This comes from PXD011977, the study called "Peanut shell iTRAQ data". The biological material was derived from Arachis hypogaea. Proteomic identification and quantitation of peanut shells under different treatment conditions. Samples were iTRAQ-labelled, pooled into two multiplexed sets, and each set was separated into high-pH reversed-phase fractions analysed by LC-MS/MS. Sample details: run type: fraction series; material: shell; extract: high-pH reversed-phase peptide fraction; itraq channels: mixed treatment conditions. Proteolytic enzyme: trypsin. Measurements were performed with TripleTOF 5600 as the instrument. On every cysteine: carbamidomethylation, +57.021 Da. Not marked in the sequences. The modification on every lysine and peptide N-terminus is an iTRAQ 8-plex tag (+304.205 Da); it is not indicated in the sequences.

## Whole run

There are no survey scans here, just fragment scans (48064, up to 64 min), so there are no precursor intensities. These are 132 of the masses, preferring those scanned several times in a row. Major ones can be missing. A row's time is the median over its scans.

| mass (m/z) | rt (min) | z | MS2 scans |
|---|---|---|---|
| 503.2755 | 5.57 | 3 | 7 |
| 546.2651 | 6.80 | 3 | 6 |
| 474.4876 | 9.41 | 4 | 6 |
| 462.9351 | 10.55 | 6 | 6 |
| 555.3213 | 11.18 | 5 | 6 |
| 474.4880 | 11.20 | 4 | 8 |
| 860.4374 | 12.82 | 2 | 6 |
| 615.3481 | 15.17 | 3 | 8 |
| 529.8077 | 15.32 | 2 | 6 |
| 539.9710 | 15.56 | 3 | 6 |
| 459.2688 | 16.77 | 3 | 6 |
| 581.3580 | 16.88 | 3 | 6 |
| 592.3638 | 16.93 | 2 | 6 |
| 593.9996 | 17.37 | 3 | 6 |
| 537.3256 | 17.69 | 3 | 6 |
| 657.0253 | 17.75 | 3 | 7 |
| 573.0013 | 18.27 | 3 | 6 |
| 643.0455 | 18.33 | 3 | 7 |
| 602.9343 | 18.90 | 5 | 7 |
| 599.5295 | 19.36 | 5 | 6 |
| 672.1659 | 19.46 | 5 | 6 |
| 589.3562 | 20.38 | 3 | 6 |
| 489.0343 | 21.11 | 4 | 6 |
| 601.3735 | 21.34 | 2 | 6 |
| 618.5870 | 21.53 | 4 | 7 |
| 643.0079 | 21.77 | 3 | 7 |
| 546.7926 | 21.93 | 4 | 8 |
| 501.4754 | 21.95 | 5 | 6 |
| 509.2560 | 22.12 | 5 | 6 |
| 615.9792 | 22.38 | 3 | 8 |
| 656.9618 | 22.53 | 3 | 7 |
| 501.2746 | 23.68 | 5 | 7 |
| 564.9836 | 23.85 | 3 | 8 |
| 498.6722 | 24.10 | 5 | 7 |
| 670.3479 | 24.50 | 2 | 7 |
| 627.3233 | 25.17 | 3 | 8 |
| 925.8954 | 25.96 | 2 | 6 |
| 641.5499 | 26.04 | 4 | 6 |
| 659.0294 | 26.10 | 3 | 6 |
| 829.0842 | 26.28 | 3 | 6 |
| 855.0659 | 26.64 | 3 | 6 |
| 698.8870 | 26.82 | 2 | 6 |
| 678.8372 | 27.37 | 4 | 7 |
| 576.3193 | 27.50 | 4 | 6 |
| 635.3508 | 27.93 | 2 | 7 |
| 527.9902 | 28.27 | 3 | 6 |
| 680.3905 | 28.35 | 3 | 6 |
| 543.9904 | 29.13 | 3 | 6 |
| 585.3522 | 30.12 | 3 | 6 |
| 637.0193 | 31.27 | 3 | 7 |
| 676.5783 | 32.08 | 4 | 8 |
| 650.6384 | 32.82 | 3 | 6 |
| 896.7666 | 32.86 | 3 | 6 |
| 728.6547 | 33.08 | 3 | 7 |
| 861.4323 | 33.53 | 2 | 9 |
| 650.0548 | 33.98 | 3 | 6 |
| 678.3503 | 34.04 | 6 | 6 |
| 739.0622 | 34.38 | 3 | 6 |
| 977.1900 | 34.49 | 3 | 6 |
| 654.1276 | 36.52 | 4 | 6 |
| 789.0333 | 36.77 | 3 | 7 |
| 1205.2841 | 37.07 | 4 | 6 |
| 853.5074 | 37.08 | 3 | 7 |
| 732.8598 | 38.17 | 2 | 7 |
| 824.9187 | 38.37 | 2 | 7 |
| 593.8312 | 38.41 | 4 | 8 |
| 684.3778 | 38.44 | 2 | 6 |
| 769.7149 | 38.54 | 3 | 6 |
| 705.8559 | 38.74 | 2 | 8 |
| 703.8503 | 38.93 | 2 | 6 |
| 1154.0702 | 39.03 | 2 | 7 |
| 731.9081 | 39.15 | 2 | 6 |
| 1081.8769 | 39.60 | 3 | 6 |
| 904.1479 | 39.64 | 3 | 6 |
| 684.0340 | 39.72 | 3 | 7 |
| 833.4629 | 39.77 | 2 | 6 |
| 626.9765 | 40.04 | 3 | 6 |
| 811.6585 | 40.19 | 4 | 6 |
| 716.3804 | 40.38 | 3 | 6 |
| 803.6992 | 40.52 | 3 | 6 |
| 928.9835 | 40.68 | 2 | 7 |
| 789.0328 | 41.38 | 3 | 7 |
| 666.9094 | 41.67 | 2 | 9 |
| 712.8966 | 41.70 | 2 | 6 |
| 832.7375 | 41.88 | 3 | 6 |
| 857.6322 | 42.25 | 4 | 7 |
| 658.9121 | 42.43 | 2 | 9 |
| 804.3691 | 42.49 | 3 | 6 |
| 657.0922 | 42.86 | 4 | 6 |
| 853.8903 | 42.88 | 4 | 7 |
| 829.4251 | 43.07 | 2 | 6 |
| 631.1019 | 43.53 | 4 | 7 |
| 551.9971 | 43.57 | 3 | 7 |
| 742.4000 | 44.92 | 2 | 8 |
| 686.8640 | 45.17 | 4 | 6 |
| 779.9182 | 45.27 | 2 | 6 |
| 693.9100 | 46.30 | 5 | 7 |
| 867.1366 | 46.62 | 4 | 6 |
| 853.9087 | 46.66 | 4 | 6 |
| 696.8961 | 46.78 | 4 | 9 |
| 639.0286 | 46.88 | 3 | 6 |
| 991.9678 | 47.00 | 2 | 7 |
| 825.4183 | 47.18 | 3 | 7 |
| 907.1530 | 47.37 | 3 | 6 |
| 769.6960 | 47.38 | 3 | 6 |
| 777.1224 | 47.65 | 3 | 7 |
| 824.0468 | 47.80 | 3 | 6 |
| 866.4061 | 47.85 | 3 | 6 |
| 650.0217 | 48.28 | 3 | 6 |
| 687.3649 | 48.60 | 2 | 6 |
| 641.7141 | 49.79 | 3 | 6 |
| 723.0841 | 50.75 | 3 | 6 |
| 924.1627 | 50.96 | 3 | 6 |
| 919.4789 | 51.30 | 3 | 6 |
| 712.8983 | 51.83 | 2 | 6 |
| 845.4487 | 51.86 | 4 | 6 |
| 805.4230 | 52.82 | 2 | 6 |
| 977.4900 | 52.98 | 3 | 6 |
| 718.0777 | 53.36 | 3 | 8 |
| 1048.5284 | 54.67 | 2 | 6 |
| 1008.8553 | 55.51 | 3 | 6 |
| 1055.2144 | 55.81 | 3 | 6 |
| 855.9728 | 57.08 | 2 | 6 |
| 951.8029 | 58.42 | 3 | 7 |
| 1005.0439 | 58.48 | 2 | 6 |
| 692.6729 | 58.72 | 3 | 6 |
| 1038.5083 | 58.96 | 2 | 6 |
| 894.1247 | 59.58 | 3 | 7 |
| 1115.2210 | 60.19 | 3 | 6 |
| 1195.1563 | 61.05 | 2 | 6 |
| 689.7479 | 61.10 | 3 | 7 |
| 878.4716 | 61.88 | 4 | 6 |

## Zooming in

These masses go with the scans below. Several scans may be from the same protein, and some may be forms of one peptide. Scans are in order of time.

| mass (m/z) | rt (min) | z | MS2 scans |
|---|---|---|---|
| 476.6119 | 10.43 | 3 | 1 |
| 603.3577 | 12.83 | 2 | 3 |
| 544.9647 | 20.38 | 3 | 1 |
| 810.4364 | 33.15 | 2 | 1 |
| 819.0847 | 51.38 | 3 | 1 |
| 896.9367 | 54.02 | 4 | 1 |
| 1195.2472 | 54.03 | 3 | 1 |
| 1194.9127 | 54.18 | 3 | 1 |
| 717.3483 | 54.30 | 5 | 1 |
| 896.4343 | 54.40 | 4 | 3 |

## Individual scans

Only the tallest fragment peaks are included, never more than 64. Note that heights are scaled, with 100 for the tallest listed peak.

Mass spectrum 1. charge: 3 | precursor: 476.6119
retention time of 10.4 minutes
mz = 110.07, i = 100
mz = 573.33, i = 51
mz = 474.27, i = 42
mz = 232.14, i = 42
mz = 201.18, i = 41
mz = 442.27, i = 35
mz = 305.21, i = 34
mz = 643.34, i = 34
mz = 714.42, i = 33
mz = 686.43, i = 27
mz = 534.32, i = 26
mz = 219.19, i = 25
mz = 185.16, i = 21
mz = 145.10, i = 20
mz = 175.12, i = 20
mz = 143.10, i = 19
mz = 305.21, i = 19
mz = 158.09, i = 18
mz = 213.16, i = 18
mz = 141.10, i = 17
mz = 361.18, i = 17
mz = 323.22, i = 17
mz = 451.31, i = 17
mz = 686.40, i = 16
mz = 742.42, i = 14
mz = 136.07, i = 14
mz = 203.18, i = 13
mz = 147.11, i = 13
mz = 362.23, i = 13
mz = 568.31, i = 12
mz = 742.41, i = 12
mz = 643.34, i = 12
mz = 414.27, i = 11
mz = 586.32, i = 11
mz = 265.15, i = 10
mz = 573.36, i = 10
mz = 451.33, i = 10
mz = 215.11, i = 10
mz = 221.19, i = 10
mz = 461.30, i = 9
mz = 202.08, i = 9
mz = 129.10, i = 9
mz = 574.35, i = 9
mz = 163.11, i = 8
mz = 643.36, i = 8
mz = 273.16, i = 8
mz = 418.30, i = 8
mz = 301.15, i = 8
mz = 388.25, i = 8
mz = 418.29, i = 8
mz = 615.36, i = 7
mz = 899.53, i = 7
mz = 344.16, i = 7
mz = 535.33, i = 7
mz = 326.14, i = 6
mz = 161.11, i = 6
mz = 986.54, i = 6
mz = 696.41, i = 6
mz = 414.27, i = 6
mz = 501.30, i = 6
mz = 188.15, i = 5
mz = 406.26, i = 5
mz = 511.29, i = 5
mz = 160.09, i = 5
Peak identities: 175.12 [y1 +R], 232.14 [y2 +G], 361.18 [y3 +E], 474.27 [y4 +L], 573.33 [y5 +V], 686.43 [y6 +I], 899.53 [y9 +GGV], 442.27 [b1 +H], 265.15 [b2^2 +S], 586.32 [b3 +G], 643.34 [b4 +G], 742.41 [b5 +V], 158.09 [y1-NH3], 215.11 [y2-NH3], 344.16 [y3-NH3], 511.29 [b2-H2O], 568.31 [b3-H2O], 414.27 [a1], 714.42 [precursor^2], 185.16 [internal VI-CO], 202.08 [internal SGG], 213.16 [internal VI], 301.15 [internal SGGV], 110.07 [immonium H], 305.21 [whole tag]
Top candidate: HSGGVIVLEGR
Conf.: near certain
Source protein: AMP-dependent synthetase/ligase domain-containing protein (Ahy_A04g021492, A0A445DKH9)

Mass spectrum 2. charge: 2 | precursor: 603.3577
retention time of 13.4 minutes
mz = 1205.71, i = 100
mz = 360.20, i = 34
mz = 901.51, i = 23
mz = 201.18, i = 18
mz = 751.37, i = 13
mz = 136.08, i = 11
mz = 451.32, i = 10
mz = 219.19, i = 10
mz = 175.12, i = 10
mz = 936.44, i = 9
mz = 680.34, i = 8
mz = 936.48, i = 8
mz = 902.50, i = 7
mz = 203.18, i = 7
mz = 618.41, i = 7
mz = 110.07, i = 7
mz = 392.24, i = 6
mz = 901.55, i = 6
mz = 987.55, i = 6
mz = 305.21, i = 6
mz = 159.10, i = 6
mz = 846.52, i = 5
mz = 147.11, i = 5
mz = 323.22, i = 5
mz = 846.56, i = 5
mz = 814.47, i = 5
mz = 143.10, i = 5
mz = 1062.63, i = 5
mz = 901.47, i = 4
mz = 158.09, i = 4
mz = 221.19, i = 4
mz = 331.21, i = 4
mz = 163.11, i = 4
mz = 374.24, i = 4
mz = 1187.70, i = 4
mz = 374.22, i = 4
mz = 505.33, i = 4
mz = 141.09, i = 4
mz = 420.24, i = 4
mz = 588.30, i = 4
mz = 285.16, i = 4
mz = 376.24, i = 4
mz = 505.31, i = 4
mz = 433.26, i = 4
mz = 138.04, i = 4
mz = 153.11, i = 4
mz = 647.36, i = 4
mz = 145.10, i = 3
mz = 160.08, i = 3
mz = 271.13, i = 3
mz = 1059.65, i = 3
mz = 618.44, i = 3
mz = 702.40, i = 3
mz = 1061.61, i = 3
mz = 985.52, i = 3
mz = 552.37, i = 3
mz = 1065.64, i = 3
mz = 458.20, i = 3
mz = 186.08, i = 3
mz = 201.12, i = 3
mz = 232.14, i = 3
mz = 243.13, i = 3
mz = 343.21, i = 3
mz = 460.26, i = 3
Peak identities: 175.12 [y1 +R], 360.20 [y3 +GQ], 588.30 [y5 +ID], 814.47 [y7 +LI], 392.24 [b1 +S], 505.33 [b2 +L], 618.41 [b3 +I], 846.52 [b5 +ID], 158.09 [y1-NH3], 458.20 [y4-NH3], 1205.71 [precursor], 305.21 [whole tag]
Top candidate: SLIIDGQR
Conf.: very likely
Source protein: Beta-galactosidase (Ahy_B08g089198, A0A444XXM2)

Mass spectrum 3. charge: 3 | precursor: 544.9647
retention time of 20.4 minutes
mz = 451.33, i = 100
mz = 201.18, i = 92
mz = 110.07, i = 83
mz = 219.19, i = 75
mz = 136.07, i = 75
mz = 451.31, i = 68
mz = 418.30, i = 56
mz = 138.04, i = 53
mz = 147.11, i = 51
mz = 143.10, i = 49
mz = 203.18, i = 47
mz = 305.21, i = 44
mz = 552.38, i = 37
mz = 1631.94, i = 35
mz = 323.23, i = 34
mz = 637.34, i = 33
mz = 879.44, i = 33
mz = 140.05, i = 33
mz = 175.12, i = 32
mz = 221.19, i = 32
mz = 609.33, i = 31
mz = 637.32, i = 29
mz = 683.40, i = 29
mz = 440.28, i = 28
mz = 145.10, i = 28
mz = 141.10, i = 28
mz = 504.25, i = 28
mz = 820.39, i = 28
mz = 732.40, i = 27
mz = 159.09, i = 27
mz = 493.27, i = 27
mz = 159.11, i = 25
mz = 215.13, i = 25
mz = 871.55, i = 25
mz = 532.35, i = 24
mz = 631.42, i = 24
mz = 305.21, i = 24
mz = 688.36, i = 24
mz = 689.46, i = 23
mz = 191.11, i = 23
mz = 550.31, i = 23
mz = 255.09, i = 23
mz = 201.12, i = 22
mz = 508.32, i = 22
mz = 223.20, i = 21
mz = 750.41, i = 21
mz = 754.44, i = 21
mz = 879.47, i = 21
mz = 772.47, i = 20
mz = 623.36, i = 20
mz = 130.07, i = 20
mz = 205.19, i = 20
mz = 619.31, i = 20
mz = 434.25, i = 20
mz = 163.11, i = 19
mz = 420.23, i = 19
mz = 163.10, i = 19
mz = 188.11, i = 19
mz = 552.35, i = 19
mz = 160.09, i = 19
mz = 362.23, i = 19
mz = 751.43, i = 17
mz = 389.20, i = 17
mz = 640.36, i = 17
Peak identities: 451.33 [y1 +K], 552.38 [y2 +T], 683.40 [y3 +M], 754.44 [y4 +A], 362.23 [b1 +G], 493.27 [b2 +M], 550.31 [b3 +G], 637.34 [b4 +S], 750.41 [b5 +L], 879.44 [b6 +E], 619.31 [b4-H2O], 732.40 [b5-H2O], 609.33 [a4]
Top candidate: GMGSLEAMTK
Conf.: near certain
Source protein: Inosine-5'-monophosphate dehydrogenase (Ahy_B02g061329, A0A445AKN0)

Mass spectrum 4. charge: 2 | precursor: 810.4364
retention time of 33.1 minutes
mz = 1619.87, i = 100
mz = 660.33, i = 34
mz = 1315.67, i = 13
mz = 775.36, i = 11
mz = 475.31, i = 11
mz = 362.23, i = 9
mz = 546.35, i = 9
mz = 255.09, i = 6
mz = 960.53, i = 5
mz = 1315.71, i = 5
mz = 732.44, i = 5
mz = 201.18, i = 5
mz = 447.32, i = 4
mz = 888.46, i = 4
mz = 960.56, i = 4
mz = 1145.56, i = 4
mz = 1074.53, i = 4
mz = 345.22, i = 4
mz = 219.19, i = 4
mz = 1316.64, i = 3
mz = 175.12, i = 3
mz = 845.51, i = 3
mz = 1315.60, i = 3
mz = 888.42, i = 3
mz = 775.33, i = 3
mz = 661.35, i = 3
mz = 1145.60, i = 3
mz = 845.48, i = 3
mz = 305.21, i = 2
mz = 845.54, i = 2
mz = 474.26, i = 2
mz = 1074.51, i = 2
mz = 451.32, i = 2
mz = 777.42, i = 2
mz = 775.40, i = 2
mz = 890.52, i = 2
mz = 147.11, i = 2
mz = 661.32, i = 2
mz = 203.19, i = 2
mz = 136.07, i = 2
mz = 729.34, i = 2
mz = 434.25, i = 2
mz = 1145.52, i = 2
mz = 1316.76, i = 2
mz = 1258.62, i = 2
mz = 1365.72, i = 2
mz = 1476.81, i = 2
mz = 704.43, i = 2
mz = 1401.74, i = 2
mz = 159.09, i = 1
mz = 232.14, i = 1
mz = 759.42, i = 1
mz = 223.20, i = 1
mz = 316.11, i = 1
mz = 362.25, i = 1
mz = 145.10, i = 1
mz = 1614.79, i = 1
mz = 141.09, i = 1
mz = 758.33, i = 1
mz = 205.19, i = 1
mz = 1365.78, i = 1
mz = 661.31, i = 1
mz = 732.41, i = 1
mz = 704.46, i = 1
Peak identities: 175.12 [y1 +R], 232.14 [y2 +G], 345.22 [y3 +I], 474.26 [y4 +E], 660.33 [y6 +GE], 775.36 [y7 +N(deam)], 888.46 [y8 +L], 1074.53 [y9 +W], 1145.56 [y10 +A], 1258.62 [y11 +L], 362.23 [b1 +G], 475.31 [b2 +L], 546.35 [b3 +A], 732.44 [b4 +W], 845.51 [b5 +L], 960.56 [b6 +N(deam)], 758.33 [y7-NH3], 447.32 [a2], 1619.87 [precursor], 316.11 [internal GEE], 159.09 [immonium W]
Top candidate: GLAWLN(deam)GEEIGR
Conf.: near certain
Source protein: Beta-galactosidase (Ahy_B08g089198, A0A444XXM2)

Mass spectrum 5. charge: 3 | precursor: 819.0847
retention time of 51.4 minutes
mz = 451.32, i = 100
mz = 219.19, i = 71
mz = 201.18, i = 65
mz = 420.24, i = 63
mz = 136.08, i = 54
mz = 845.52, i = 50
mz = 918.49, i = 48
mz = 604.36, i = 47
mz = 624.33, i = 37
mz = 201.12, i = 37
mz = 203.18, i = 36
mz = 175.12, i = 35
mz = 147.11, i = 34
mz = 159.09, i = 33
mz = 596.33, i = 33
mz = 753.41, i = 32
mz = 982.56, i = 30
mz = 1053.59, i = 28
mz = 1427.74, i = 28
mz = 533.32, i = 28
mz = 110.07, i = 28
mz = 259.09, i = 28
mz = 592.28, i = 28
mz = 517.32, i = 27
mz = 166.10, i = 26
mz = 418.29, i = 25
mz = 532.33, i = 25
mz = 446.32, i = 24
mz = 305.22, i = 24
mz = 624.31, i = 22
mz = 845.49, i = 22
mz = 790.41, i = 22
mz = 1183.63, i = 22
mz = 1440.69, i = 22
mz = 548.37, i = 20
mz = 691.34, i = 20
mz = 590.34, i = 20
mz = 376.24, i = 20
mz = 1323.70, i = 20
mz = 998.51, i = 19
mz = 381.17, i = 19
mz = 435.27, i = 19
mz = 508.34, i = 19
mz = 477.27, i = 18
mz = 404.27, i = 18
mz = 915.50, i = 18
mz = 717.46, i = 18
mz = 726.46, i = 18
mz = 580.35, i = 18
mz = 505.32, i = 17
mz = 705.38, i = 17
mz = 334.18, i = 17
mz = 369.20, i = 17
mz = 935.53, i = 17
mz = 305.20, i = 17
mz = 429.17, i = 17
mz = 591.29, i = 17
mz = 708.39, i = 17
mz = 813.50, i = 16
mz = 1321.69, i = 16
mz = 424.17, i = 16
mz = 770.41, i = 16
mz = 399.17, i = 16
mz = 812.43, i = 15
Peak identities: 175.12 [y1 +R], 418.29 [b1 +L], 533.32 [b2 +D], 580.35 [b7^2], 753.41 [b9^2 +WC], 998.51 [b13^2], 505.32 [a2], 159.09 [immonium W]
Top candidate: LDRSNLRWCEVFDIGDR
Conf.: toss-up
Source protein: KIB1-4 beta-propeller domain-containing protein (Ahy_A02g005699, A0A445E7M9), if the peptide is right

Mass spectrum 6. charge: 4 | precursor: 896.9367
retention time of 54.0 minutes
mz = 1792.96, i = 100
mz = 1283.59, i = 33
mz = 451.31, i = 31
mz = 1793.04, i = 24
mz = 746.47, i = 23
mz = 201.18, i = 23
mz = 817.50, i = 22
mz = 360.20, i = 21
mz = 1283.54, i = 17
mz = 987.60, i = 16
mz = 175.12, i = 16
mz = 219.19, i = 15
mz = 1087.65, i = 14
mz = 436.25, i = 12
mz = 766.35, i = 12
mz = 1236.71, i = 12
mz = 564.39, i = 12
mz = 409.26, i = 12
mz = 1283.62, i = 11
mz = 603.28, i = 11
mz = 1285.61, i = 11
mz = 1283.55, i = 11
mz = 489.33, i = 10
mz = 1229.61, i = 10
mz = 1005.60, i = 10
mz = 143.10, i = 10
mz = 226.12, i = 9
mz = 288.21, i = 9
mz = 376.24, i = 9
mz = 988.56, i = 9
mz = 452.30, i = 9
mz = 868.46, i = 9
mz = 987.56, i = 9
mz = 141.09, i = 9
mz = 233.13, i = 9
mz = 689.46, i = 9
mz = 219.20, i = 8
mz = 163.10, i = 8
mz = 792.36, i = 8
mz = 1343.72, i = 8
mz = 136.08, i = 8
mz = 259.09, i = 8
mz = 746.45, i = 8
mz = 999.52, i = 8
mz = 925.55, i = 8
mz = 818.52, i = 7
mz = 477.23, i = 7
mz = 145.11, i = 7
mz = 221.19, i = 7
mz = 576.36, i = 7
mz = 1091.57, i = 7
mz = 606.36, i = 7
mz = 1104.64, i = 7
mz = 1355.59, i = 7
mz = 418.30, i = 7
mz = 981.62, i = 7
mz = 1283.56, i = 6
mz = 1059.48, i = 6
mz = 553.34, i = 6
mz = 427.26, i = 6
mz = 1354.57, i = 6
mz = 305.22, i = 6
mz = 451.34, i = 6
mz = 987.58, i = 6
Peak identities: 175.12 [y1 +R], 360.20 [y3 +GQ], 603.28 [y5 +QN(deam)], 766.35 [y6 +Y], 1283.56 [y11], 376.24 [b1 +A], 489.33 [b2 +L], 576.36 [b3 +S], 689.46 [b4 +L], 746.47 [b5 +G], 817.50 [b6 +A], 1005.60 [b8 +ST], 1104.64 [b9 +V], 987.58 [b8-H2O], 226.12 [internal APG], 136.08 [immonium Y]
Top candidate: ALSLGASTVMMGSFLAGSNEAPGAYEYQN(deam)GQR with an M+2 precursor
Conf.: very likely
Source protein: Inosine-5'-monophosphate dehydrogenase (Ahy_B02g061329, A0A445AKN0)

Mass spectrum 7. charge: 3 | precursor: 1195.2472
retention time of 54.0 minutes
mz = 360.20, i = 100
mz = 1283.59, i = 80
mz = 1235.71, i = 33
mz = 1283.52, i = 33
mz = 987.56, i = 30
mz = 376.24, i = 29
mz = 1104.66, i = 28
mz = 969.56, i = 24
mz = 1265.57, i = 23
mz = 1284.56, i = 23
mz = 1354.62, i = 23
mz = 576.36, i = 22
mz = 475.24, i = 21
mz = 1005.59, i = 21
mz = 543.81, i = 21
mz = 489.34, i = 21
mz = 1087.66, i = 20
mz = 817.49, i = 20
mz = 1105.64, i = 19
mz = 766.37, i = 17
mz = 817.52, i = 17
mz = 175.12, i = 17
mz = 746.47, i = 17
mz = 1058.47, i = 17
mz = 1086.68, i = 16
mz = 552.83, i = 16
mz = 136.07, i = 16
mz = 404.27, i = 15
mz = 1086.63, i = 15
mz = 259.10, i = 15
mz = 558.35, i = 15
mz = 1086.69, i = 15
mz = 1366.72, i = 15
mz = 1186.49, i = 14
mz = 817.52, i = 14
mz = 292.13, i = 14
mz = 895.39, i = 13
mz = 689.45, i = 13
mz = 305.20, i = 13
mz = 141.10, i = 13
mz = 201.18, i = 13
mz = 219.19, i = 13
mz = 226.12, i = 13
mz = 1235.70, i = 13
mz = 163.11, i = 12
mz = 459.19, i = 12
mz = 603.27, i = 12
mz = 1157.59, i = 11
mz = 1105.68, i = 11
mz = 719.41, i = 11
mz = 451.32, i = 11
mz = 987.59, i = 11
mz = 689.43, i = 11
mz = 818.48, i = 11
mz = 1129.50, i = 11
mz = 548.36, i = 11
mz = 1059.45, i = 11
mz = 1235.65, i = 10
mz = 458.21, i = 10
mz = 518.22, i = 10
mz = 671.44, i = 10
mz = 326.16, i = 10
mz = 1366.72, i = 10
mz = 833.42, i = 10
Peak identities: 175.12 [y1 +R], 360.20 [y3 +GQ], 895.39 [y7], 1058.47 [y8 +Y], 1129.50 [y9 +A], 1186.49 [y10 +G], 1354.62 [y12 +AP], 376.24 [b1 +A], 576.36 [b3 +LS], 689.45 [b4 +L], 746.47 [b5 +G], 817.52 [b6 +A], 1005.59 [b8 +ST], 1104.66 [b9 +V], 1235.70 [b10 +M], 1366.72 [b11 +M], 458.21 [y4-NH3], 1265.57 [y11-H2O], 558.35 [b3-H2O], 671.44 [b4-H2O], 987.59 [b8-H2O], 1086.63 [b9-H2O], 226.12 [internal APG], 292.13 [internal GSF], 518.22 [internal PGAYE], 136.07 [immonium Y]
Top candidate: ALSLGASTVMMGSFLAGSNEAPGAYEYQN(deam)GQR with an M+1 precursor
Conf.: very likely
Source protein: Inosine-5'-monophosphate dehydrogenase (Ahy_B02g061329, A0A445AKN0)

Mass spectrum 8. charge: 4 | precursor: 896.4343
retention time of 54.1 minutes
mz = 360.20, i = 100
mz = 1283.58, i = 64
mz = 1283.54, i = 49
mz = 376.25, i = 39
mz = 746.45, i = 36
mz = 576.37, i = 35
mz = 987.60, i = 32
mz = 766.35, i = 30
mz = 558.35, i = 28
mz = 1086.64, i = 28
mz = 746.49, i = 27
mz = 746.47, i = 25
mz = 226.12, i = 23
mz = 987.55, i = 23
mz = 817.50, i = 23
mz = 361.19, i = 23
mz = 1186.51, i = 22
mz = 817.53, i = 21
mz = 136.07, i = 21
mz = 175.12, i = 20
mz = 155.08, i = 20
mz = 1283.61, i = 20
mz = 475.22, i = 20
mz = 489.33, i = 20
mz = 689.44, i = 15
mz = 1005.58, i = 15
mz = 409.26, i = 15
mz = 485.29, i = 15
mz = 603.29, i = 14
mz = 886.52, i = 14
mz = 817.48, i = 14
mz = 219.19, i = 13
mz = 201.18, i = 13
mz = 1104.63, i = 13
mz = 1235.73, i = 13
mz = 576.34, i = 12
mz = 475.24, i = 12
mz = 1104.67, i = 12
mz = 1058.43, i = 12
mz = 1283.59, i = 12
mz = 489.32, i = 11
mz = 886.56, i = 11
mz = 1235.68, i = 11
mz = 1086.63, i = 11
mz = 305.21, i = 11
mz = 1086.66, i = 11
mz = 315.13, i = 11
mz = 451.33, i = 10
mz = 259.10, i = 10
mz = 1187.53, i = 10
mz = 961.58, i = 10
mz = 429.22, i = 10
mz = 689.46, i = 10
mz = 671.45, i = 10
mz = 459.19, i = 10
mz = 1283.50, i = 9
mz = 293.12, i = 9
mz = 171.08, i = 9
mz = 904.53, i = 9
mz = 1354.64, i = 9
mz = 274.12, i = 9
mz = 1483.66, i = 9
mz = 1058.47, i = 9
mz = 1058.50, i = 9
Peak identities: 175.12 [y1 +R], 360.20 [y3 +GQ], 475.22 [y4 +N(deam)], 603.29 [y5 +Q], 766.35 [y6 +Y], 1058.47 [y8 +YE], 1186.51 [y10 +GA], 1283.58 [y11 +P], 1483.66 [y13 +EA], 376.25 [b1 +A], 489.33 [b2 +L], 576.37 [b3 +S], 689.46 [b4 +L], 746.47 [b5 +G], 817.50 [b6 +A], 904.53 [b7 +S], 1005.58 [b8 +T], 1104.67 [b9 +V], 1235.68 [b10 +M], 558.35 [b3-H2O], 671.45 [b4-H2O], 886.52 [b7-H2O], 1086.64 [b9-H2O], 155.08 [internal PG], 226.12 [internal APG], 315.13 [internal NEA], 136.07 [immonium Y], 305.21 [whole tag]
Top candidate: ALSLGASTVMMGSFLAGSNEAPGAYEYQN(deam)GQR
Conf.: near certain
Source protein: Inosine-5'-monophosphate dehydrogenase (Ahy_B02g061329, A0A445AKN0)

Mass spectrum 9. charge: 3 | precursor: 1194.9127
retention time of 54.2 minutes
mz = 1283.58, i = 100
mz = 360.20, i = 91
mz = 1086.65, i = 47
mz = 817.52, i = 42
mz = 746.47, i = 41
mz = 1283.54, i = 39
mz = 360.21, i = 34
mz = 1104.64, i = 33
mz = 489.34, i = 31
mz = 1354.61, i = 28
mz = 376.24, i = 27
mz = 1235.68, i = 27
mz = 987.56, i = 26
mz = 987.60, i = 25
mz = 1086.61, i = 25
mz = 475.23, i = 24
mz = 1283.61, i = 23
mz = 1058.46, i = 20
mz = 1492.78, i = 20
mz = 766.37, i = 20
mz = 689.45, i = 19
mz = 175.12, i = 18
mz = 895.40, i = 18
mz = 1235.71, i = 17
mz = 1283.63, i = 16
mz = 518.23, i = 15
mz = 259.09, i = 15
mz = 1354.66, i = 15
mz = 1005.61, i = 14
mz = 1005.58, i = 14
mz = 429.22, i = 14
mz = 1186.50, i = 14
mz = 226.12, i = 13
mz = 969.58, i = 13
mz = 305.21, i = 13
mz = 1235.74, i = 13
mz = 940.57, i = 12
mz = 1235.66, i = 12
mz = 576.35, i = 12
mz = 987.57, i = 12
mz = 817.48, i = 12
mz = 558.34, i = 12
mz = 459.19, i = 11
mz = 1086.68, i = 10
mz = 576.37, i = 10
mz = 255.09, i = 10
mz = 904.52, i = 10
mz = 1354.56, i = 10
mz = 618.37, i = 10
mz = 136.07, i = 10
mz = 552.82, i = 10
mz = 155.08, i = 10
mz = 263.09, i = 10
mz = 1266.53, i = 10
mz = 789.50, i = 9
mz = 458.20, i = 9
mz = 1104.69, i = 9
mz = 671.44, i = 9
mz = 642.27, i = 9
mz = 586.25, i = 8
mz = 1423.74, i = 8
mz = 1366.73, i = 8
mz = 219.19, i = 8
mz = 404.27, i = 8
Same neutral mass as scan 8, at another charge and at about the same time. Shared peaks include that scan's b6, b8, y1, y3, y4, y8, y10 and y11.
Peak identities: 175.12 [y1 +R], 360.20 [y3 +GQ], 475.23 [y4 +N(deam)], 895.40 [y7 +EYQ], 1058.46 [y8 +Y], 1186.50 [y10 +GA], 1283.58 [y11 +P], 642.27 [y11^2], 1354.61 [y12 +A], 489.34 [b2 +AL], 576.37 [b3 +S], 689.45 [b4 +L], 746.47 [b5 +G], 817.52 [b6 +A], 1005.58 [b8 +ST], 1104.64 [b9 +V], 1235.71 [b10 +M], 1366.73 [b11 +M], 1423.74 [b12 +G], 458.20 [y4-NH3], 586.25 [y5-NH3], 1266.53 [y11-NH3], 671.44 [b4-H2O], 987.57 [b8-H2O], 1086.65 [b9-H2O], 1492.78 [b13-H2O], 136.07 [immonium Y], 305.21 [whole tag]
Top candidate: ALSLGASTVMMGSFLAGSNEAPGAYEYQN(deam)GQR
Conf.: near certain
Source protein: Inosine-5'-monophosphate dehydrogenase (Ahy_B02g061329, A0A445AKN0)

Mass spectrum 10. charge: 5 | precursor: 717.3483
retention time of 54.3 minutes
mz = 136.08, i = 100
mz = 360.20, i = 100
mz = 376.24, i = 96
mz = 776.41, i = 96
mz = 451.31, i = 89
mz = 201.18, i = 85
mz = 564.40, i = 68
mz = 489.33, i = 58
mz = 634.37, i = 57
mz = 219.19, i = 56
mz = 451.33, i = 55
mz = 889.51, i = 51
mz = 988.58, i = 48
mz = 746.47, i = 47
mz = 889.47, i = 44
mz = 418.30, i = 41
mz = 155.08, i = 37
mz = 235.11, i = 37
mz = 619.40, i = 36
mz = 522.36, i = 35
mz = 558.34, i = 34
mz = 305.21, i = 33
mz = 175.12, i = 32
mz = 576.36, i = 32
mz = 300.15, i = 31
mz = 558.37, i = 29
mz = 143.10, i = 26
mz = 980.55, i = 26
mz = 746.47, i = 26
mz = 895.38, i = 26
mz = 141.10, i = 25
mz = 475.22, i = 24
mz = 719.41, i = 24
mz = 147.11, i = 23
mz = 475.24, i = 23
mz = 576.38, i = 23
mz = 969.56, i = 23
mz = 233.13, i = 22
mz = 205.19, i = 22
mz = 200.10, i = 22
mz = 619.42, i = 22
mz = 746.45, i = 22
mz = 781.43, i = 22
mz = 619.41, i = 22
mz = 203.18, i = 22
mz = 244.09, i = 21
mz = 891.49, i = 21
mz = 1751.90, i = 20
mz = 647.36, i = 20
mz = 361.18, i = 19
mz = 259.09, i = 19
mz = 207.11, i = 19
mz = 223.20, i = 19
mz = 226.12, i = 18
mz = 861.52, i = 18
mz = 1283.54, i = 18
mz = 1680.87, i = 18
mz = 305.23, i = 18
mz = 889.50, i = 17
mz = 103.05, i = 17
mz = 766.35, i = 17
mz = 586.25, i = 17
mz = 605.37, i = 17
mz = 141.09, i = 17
Same neutral mass as scan 8, in a different charge state and at about the same time. The peaks in common include that scan's b1, b2, b3, b5, y1, y3, y4 and y6.
Peak identities: 175.12 [y1 +R], 360.20 [y3 +GQ], 475.22 [y4 +N(deam)], 766.35 [y6 +YQ], 895.38 [y7 +E], 1283.54 [y11], 376.24 [b1 +A], 489.33 [b2 +L], 576.36 [b3 +S], 746.47 [b5 +LG], 586.25 [y5-NH3], 558.34 [b3-H2O], 136.08 [immonium Y], 305.21 [whole tag]
Top candidate: ALSLGASTVMMGSFLAGSNEAPGAYEYQN(deam)GQR
Conf.: very likely
Source protein: Inosine-5'-monophosphate dehydrogenase (Ahy_B02g061329, A0A445AKN0)

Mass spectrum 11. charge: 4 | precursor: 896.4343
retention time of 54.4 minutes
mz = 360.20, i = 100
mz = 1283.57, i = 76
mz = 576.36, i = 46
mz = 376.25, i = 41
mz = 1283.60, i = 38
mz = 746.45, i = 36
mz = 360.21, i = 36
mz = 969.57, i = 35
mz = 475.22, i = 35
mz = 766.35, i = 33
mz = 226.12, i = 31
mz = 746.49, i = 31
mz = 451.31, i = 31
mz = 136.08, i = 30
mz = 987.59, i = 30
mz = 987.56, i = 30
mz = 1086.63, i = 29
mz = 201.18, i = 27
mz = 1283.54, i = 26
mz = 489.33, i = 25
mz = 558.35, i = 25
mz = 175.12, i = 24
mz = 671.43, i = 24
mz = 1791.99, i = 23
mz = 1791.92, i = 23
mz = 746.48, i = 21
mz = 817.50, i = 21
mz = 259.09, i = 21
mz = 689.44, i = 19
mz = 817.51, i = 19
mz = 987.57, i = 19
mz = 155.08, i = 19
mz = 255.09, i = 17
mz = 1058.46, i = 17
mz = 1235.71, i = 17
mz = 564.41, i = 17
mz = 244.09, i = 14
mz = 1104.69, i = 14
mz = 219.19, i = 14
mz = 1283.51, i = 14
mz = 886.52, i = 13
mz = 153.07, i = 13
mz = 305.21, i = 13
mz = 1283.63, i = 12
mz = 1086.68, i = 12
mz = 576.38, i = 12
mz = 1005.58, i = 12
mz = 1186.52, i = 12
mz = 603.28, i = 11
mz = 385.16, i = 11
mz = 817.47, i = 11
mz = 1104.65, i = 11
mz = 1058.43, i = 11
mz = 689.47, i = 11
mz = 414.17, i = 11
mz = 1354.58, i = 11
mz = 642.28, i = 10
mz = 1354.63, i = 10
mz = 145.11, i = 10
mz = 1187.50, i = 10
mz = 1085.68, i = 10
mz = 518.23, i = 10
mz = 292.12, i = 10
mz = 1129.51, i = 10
Same precursor as scan 8 and at about the same time. The peaks in common include that scan's y1, y3, y4, y5, y6, y8, y10 and y11.
Peak identities: 175.12 [y1 +R], 360.20 [y3 +GQ], 475.22 [y4 +N(deam)], 603.28 [y5 +Q], 766.35 [y6 +Y], 1058.46 [y8 +YE], 1129.51 [y9 +A], 1186.52 [y10 +G], 1283.57 [y11 +P], 642.28 [y11^2], 1354.58 [y12 +A], 376.25 [b1 +A], 489.33 [b2 +L], 576.36 [b3 +S], 689.44 [b4 +L], 746.48 [b5 +G], 817.51 [b6 +A], 1005.58 [b8 +ST], 1104.65 [b9 +V], 1235.71 [b10 +M], 558.35 [b3-H2O], 671.43 [b4-H2O], 886.52 [b7-H2O], 987.57 [b8-H2O], 1086.63 [b9-H2O], 226.12 [internal APG], 244.09 [internal NE], 136.08 [immonium Y], 305.21 [whole tag]
Top candidate: ALSLGASTVMMGSFLAGSNEAPGAYEYQN(deam)GQR
Conf.: near certain
Source protein: Inosine-5'-monophosphate dehydrogenase (Ahy_B02g061329, A0A445AKN0)

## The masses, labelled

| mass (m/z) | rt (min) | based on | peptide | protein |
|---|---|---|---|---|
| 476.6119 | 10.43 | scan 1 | HSGGVIVLEGR | AMP-dependent synthetase/ligase domain-containing protein (A0A445DKH9) |
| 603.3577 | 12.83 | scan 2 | SLIIDGQR | Beta-galactosidase (A0A444XXM2) |
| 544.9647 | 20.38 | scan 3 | GMGSLEAMTK | Inosine-5'-monophosphate dehydrogenase (A0A445AKN0) |
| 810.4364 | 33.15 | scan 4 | GLAWLN(deam)GEEIGR | Beta-galactosidase (A0A444XXM2) |
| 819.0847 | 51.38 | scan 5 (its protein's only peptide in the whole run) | LDRSNLRWCEVFDIGDR (uncertain) | KIB1-4 beta-propeller domain-containing protein (A0A445E7M9), if the peptide is right (rests on one peptide) |
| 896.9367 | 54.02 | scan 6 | ALSLGASTVMMGSFLAGSNEAPGAYEYQN(deam)GQR with an M+2 precursor | Inosine-5'-monophosphate dehydrogenase (A0A445AKN0) |
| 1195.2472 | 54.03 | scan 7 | ALSLGASTVMMGSFLAGSNEAPGAYEYQN(deam)GQR with an M+1 precursor | Inosine-5'-monophosphate dehydrogenase (A0A445AKN0) |
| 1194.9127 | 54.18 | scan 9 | ALSLGASTVMMGSFLAGSNEAPGAYEYQN(deam)GQR | Inosine-5'-monophosphate dehydrogenase (A0A445AKN0) |
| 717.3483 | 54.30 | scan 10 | ALSLGASTVMMGSFLAGSNEAPGAYEYQN(deam)GQR | Inosine-5'-monophosphate dehydrogenase (A0A445AKN0) |
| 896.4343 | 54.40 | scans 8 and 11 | ALSLGASTVMMGSFLAGSNEAPGAYEYQN(deam)GQR | Inosine-5'-monophosphate dehydrogenase (A0A445AKN0) |

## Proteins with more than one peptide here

- Scans 2 and 4: 2 peptides of Beta-galactosidase (Ahy_B08g089198, A0A444XXM2). These scans cover residues 28-35 and 645-656 of its 841 residues.
- Scans 3, 6, 7, 8, 9, 10 and 11: 2 peptides of Inosine-5'-monophosphate dehydrogenase (Ahy_B02g061329, A0A445AKN0). These scans cover residues 367-398 and 404-413 of its 503 residues.